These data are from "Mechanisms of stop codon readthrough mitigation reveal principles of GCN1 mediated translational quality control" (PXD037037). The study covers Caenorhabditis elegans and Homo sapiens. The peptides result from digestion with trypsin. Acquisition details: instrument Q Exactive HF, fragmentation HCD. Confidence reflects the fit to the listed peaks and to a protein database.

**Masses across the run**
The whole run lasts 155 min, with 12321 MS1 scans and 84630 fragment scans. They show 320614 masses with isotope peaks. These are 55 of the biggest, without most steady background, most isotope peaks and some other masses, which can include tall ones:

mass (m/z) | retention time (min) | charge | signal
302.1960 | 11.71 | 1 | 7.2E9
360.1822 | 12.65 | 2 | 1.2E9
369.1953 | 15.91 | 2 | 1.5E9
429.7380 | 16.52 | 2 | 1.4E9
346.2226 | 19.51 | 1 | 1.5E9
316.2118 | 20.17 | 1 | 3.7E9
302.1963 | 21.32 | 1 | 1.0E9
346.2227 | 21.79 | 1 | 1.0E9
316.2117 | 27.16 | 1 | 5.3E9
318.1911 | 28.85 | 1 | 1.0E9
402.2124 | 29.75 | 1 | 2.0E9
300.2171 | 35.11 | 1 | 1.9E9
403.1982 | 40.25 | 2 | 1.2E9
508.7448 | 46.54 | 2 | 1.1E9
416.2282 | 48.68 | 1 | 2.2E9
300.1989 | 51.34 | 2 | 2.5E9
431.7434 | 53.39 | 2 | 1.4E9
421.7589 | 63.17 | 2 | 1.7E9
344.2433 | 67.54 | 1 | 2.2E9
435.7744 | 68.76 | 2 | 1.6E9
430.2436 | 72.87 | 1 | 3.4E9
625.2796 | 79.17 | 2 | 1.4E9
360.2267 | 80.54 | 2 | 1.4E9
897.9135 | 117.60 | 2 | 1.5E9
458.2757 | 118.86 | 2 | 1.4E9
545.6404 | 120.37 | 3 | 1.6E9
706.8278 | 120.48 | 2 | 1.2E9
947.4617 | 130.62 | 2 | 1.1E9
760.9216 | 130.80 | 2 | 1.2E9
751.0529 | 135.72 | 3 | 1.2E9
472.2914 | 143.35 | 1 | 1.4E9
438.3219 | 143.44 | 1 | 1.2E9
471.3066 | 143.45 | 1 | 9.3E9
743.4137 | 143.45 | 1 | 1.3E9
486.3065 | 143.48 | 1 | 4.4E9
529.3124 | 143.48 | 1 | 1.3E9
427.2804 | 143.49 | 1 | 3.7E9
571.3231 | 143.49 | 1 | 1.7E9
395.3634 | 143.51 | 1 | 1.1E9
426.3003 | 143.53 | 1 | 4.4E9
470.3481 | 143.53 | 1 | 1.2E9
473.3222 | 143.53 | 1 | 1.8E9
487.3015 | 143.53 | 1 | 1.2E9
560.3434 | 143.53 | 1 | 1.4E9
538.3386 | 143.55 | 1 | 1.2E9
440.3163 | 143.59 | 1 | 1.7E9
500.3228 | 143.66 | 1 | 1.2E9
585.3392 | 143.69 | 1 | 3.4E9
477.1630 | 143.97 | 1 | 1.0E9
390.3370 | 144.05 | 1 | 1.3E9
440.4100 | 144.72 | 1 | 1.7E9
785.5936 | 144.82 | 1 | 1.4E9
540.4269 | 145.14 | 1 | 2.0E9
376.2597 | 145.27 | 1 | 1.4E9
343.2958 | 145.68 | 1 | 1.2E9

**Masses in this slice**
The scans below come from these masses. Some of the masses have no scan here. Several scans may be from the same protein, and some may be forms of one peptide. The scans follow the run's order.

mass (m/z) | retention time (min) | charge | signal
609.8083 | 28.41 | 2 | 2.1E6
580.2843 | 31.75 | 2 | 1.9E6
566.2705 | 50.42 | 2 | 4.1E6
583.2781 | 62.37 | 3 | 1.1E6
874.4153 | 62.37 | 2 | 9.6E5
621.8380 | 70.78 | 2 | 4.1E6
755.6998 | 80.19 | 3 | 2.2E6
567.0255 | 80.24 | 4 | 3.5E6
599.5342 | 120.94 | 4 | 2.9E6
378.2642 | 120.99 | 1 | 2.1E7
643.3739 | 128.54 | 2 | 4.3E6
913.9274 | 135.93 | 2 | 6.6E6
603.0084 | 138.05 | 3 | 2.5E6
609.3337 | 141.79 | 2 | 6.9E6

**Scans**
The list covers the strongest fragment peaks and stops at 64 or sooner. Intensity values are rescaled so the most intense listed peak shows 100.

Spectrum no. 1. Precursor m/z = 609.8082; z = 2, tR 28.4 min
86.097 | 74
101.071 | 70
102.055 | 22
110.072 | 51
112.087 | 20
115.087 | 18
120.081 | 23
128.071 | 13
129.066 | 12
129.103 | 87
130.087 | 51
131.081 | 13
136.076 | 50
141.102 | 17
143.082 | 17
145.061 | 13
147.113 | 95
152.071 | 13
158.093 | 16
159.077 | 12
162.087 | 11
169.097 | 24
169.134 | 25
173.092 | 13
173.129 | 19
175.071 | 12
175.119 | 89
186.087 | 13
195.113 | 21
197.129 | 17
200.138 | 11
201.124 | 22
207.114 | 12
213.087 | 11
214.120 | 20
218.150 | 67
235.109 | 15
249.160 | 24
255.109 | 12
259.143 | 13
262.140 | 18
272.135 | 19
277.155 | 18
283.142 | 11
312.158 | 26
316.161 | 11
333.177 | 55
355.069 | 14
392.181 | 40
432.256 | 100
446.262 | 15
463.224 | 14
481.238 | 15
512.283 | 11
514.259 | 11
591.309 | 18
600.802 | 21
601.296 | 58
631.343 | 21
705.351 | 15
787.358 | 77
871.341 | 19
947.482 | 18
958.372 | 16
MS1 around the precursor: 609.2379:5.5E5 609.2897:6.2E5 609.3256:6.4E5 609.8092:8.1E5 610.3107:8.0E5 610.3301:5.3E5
Hits: {"RDIEGTDVGTR": "probable"}
Assignments:
ion	m/z
imm L/I	86.097
imm E	102.055
imm R-NH3	112.087
y1-NH3	158.093
y1	175.119
b2-NH3	255.109
y2-NH3	259.143
b2	272.135
y3-NH3	316.161
y4	432.256
b9-H2O++	463.224
b4	514.259
precursor-H2O++	600.802
precursor-NH3++	601.296
y7	705.351
b7	787.358
y9	947.482

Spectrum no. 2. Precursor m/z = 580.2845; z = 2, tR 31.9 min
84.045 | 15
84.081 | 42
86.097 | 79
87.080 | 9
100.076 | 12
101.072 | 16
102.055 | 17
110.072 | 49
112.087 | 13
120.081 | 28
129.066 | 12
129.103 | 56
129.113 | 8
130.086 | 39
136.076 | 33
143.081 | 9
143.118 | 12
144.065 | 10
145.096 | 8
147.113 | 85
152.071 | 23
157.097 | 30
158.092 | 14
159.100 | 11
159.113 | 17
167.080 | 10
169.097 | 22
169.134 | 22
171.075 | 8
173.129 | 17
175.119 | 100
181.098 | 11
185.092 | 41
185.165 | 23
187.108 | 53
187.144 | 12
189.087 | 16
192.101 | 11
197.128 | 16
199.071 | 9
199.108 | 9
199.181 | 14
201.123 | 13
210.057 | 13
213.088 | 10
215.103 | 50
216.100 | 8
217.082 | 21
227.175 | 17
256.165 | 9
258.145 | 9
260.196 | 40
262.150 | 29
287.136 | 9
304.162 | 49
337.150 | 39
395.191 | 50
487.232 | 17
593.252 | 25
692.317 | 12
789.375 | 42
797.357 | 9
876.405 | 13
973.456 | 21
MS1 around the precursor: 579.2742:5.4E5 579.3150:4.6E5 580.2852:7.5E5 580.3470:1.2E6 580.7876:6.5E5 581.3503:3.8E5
Hits: {"VSPSPVSEDSR": "confident"}
Assignments:
ion	m/z
imm E-H2O	84.045
imm E	102.055
imm R-NH3	112.087
imm R	129.113
y1-NH3	158.092
a2	159.113
b2-H2O	169.097
y1	175.119
b2	187.108
a3	256.165
y2	262.150
y7++	395.191
y9++	487.232
y5	593.252
y6	692.317
y7	789.375
y8	876.405
y9	973.456

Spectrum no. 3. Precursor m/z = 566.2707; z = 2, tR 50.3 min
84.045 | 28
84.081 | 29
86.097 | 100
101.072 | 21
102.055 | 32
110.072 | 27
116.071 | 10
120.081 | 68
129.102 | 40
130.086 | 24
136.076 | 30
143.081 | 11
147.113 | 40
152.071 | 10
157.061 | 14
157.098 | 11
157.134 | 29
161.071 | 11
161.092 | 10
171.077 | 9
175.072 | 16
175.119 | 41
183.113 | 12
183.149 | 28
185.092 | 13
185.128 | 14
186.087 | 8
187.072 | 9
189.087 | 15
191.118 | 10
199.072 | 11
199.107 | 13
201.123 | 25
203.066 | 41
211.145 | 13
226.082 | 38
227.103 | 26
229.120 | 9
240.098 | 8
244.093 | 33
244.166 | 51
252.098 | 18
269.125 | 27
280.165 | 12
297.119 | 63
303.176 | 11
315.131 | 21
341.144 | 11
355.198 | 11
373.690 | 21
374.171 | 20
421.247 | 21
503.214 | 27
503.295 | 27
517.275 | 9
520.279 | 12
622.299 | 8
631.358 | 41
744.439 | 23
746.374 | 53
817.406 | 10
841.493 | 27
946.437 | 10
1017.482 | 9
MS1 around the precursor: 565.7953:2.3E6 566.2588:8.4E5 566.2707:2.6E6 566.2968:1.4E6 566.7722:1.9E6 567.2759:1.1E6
Hits: {"ENAAPEFEPK": "confident"}
Assignments:
ion	m/z
imm E-H2O	84.045
imm K-NH3	84.081
a1	102.055
imm F	120.081
y1-H2O	129.102
y1-NH3	130.086
y1	147.113
b2-H2O	226.082
b2	244.093
y2	244.166
b3-H2O	297.119
b3	315.131
y3-H2O	355.198
y6++	373.690
internal-PEF	374.171
internal-PEFE	503.214
y4	520.279
y6	746.374
y7	817.406

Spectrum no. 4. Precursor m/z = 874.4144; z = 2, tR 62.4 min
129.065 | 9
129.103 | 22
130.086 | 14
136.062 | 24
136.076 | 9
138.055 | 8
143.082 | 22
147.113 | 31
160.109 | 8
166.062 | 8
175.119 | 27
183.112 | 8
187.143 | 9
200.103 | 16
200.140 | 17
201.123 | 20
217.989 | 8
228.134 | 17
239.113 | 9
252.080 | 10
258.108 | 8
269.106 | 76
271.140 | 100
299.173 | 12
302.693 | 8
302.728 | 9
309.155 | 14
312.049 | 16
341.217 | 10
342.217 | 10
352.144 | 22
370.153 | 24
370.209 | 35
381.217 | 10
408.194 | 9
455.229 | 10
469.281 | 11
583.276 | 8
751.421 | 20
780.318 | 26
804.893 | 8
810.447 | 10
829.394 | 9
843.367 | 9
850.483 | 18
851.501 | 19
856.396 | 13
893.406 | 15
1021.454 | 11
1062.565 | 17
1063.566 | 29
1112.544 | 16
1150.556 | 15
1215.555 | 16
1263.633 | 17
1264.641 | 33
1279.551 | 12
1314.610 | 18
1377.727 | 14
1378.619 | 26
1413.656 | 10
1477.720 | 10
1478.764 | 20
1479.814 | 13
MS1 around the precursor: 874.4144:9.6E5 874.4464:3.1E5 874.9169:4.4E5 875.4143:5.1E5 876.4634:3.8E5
Hits: {"AAQVVEEQIDQEM[+15.9949]NK": "confident"}
Assignments:
ion	m/z
y1-H2O	129.103
y1-NH3	130.086
b2	143.082
y1	147.113
b3	271.140
internal-AQV	299.173
a4	342.217
b4	370.209
y3	408.194
b5	469.281
y6	780.318
y7	893.406
y8	1021.454
y10-CH4SO	1215.555
y10	1279.551
y11	1378.619

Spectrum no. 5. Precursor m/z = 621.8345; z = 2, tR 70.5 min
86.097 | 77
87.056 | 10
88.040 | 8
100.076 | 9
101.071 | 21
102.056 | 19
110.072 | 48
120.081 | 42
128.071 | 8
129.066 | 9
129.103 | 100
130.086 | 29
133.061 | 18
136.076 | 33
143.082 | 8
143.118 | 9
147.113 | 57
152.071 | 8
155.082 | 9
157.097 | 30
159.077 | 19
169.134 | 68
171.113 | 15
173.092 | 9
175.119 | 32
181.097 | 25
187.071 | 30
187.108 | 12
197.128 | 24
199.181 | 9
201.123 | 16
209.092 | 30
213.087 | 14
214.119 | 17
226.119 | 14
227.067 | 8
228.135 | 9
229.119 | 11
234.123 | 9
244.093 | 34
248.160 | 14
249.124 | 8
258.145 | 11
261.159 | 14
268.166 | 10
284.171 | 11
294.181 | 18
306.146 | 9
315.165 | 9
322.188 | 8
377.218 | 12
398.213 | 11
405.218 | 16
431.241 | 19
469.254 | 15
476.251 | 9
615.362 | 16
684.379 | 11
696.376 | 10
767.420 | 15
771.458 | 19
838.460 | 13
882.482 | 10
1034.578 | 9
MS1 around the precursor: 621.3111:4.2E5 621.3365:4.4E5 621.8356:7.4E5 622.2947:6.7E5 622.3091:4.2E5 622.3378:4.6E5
Hits: {"[-17.0265]-QPPVAANIANHK": "confident"}
Assignments:
ion	m/z
imm L/I	86.097
imm N	87.056
imm Q	101.071
imm H	110.072
y1-H2O	129.103
y1-NH3	130.086
y1	147.113
a2	181.097
b2	209.092
internal-PVA	268.166
y2	284.171
b3	306.146
a4	377.218
y3	398.213
b4	405.218
y4	469.254
b5	476.251
y6	696.376
y7	767.420
y8	838.460
y10	1034.578
Likely also present: GVGEQGVALHFK (2+, m/z 621.34): b2 157.097, b3 214.119, y2 294.181, y3 431.241, y5 615.362, y7 771.458

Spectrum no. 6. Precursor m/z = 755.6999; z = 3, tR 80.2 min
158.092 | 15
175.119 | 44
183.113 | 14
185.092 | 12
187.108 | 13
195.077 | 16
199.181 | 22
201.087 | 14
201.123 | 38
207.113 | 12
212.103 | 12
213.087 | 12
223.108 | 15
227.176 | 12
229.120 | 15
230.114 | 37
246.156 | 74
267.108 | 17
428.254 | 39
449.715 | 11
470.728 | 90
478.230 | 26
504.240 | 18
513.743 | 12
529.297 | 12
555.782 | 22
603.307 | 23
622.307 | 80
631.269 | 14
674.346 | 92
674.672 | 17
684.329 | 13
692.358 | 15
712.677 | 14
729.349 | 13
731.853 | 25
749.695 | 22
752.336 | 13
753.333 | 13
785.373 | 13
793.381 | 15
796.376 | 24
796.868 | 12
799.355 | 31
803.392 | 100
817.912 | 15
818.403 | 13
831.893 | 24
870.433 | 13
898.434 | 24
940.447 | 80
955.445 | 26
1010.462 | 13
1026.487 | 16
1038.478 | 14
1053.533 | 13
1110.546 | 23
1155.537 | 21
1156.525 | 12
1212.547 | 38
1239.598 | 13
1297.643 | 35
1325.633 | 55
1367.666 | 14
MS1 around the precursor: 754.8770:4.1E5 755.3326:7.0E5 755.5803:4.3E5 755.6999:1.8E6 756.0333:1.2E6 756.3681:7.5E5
Hits: {"EDRETPAVGAEGLHEAVEEAR": "confident"}
Assignments:
ion	m/z
y1-NH3	158.092
y1	175.119
internal-AE	201.087
internal-VE-CO	201.123
internal-VE	229.120
y2	246.156
internal-HE	267.108
b8++	449.715
y8++	470.728
b9++	478.230
y4	504.240
b10++	513.743
y10++	555.782
y5	603.307
y18+++	622.307
b5	631.269
y6	674.346
y13++	684.329
b14++	731.853
precursor-H2O+++	749.695
y7-H2O	785.373
b15++	796.376
b7	799.355
y7	803.392
y16++	817.912
b16++	831.893
a8	870.433
b8	898.434
y8	940.447
b9	955.445
b19++	1010.462
b10	1026.487
y9	1053.533
y10	1110.546
b11	1155.537
b12	1212.547
y11	1239.598
a13	1297.643
b13	1325.633
y13	1367.666

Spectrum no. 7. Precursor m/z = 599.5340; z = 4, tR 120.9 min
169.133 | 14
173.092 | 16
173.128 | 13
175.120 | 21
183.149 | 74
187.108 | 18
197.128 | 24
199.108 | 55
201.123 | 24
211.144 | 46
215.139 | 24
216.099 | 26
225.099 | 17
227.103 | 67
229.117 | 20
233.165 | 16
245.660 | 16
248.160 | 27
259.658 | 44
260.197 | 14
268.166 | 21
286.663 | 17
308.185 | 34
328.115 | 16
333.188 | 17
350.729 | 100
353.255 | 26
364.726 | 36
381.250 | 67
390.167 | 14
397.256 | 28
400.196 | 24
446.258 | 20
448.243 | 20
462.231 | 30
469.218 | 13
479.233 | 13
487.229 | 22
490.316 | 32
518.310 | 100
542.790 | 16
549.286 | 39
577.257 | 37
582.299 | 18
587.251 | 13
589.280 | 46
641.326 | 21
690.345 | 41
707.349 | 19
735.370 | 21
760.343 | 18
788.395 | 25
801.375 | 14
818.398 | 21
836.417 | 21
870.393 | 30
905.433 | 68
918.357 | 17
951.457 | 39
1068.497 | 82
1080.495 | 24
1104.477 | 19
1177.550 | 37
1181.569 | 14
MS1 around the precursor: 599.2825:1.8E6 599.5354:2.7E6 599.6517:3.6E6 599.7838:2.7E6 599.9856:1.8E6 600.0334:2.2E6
Hits: {"VYHSLC[+57.0215]SQEIPEYFEDHLK isolated at M+1": "confident"}
Assignments:
ion	m/z
y2	260.197
y3	397.256
b3	400.196
b4-H2O	469.218
b4	487.229
b5-H2O	582.299
y9++	589.280
y5	641.326
b6	760.343
y6	788.395
y7	951.457
y8	1080.495
b9	1104.477
y9	1177.550

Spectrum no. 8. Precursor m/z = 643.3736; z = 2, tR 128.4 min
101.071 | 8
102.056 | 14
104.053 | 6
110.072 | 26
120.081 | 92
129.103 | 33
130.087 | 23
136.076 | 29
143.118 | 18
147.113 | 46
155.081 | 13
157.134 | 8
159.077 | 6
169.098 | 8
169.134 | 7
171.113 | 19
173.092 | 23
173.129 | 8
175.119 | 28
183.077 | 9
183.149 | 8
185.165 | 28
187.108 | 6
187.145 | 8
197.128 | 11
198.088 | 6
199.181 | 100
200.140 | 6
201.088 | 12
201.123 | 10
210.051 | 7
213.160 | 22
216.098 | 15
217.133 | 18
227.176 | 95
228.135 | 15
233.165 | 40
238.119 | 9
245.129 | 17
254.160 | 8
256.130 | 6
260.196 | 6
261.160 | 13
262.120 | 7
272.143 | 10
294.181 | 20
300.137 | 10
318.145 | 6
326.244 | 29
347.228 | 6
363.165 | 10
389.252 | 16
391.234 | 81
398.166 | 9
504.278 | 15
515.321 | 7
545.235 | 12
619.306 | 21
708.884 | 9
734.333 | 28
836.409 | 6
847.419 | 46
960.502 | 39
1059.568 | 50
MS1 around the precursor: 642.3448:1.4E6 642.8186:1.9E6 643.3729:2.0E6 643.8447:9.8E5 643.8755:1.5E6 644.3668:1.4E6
Hits: {"IIVILDDDTIR": "confident"}
Assignments:
ion	m/z
y1	175.119
a2	199.181
b2	227.176
b3	326.244
y3	389.252
y4	504.278
y5	619.306
y6	734.333
y7	847.419
y8	960.502
y9	1059.568

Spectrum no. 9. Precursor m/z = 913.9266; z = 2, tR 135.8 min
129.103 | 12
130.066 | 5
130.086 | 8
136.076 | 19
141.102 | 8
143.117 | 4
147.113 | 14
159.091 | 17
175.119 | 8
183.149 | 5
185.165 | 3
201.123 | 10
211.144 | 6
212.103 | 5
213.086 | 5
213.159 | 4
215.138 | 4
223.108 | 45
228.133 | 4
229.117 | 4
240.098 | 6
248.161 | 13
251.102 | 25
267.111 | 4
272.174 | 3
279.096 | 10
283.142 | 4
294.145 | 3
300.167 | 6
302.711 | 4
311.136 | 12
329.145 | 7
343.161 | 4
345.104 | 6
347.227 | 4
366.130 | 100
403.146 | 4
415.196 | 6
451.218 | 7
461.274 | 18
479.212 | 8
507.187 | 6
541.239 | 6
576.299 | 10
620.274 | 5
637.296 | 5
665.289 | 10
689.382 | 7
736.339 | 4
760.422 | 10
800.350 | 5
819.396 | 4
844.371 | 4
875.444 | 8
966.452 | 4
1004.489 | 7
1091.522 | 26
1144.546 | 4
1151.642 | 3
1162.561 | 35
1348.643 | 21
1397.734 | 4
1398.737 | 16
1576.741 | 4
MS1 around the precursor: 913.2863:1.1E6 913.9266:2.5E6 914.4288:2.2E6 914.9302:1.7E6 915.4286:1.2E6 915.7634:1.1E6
Hits: {"SYDLWASEDALDNVTK": "confident"}
Assignments:
ion	m/z
y1-H2O	129.103
y1-NH3	130.086
imm Y	136.076
y1	147.113
imm W	159.091
internal-VT	201.123
a2	223.108
internal-DL	229.117
y2	248.161
b2	251.102
internal-YD	279.096
internal-DNV	329.145
internal-LDN	343.161
y3	347.227
b3	366.130
internal-ASED	403.146
internal-DLW	415.196
a4	451.218
y4	461.274
b4	479.212
y5	576.299
a5	637.296
b5	665.289
y6	689.382
b6	736.339
y7	760.422
y8	875.444
y9	1004.489
y10	1091.522
y11-H2O	1144.546
y11	1162.561
y12	1348.643
y14	1576.741

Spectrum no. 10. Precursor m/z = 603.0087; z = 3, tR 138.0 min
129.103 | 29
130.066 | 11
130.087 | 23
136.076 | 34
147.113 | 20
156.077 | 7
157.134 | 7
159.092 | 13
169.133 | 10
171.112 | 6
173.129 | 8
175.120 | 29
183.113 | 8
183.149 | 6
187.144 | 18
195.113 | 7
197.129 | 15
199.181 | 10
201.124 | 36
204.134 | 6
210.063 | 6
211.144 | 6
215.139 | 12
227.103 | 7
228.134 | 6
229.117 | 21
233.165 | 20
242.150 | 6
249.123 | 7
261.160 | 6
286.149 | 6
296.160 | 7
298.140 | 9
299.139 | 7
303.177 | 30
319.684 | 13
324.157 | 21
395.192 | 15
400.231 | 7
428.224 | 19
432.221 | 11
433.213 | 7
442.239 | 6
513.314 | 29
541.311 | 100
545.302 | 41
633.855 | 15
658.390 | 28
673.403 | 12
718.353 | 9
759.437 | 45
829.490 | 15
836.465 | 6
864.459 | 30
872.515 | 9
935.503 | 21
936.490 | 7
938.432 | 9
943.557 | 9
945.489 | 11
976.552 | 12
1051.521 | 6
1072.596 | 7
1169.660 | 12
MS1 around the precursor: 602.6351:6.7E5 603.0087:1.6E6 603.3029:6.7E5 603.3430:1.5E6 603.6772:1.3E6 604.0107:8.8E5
Hits: {"RDGVIPPEALTIIEQR": "confident"}
Assignments:
ion	m/z
b3-H2O++	156.077
y1	175.120
internal-IP-CO	183.149
internal-LT-CO	187.144
internal-PP	195.113
internal-LT-H2O	197.129
internal-IP	211.144
internal-LT	215.139
internal-PE	227.103
y2-NH3	286.149
internal-PEA	298.140
y2	303.177
b6++	319.684
internal-PPE	324.157
internal-PPEA	395.192
a4	400.231
b4	428.224
y3	432.221
a5	513.314
b5	541.311
y4	545.302
y11++	633.855
y5	658.390
y6	759.437
a8	836.465
b8	864.459
y7	872.515
b9	935.503
y8	943.557
y9	1072.596
y10	1169.660

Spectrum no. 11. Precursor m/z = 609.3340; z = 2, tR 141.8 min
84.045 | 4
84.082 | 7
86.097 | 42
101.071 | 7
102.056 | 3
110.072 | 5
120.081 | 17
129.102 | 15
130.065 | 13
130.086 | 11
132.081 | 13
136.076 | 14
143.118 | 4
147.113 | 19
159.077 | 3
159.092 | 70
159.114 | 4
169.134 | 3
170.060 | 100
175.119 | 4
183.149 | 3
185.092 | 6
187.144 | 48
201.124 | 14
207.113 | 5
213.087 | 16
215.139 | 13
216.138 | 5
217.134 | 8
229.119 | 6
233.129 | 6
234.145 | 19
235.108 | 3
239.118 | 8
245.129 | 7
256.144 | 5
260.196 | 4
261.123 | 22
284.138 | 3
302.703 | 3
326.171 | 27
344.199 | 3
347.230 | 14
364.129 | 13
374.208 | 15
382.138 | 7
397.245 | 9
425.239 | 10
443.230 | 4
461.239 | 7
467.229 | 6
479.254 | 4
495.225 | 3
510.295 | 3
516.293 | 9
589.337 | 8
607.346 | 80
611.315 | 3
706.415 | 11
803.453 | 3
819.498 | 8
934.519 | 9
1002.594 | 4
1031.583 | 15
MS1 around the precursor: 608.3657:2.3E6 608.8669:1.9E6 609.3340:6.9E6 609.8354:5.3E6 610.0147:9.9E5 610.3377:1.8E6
Hits: {"WPDLVPYLSK": "confident"}
Assignments:
ion	m/z
imm K-NH3	84.082
imm L/I	86.097
y1-H2O	129.102
y1-NH3	130.086
imm Y	136.076
y1	147.113
imm W	159.092
internal-PD-CO	185.092
internal-LS	201.124
internal-PD	213.087
y2-H2O	216.138
internal-DL	229.119
internal-PY-CO	233.129
y2	234.145
a2	256.144
internal-PY	261.123
b2	284.138
internal-PDL	326.171
y3	347.230
internal-PYL	374.208
internal-PDLV	425.239
internal-PYLS	461.239
y4	510.295
y9++	516.293
y5-H2O	589.337
y5	607.346
b5	611.315
y6	706.415
y7	819.498
y8	934.519
y9	1031.583

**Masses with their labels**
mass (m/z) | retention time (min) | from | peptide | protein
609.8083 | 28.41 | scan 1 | RDIEGTDVGTR | xpo-2
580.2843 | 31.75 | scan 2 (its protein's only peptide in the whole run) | VSPSPVSEDSR | PH domain-containing protein (A0A0K3AR51) (rests on one peptide)
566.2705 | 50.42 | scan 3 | ENAAPEFEPK | tgn-38
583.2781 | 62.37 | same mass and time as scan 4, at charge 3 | AAQVVEEQIDQEM[+15.9949]NK | txdc-9
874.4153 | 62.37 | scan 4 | AAQVVEEQIDQEM[+15.9949]NK | txdc-9
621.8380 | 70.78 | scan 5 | [-17.0265]-QPPVAANIANHK | xpo-2
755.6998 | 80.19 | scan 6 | EDRETPAVGAEGLHEAVEEAR | tgn-38
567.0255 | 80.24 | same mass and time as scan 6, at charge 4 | EDRETPAVGAEGLHEAVEEAR | tgn-38
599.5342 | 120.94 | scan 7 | VYHSLC[+57.0215]SQEIPEYFEDHLK isolated at M+1 | xpo-2
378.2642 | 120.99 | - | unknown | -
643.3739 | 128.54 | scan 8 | IIVILDDDTIR | xpo-2
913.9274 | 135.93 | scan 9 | SYDLWASEDALDNVTK | Y48B6A.1
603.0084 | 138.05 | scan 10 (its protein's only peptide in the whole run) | RDGVIPPEALTIIEQR | sas-5 (rests on one peptide)
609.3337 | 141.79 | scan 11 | WPDLVPYLSK | xpo-2

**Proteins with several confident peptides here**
- Scans 1, 5, 7, 8 and 11: 5 peptides of Exportin-2 (xpo-2, Q965V4). These scans cover residues 121-130, 213-231, 366-376, 562-572 and 892-903 of its 938 residues.
- Scans 3 and 6: 2 peptides of Trans-Golgi network integral membrane protein 2 (tgn-38, G5EFW0). These scans cover residues 146-155 and 190-210 of its 324 residues.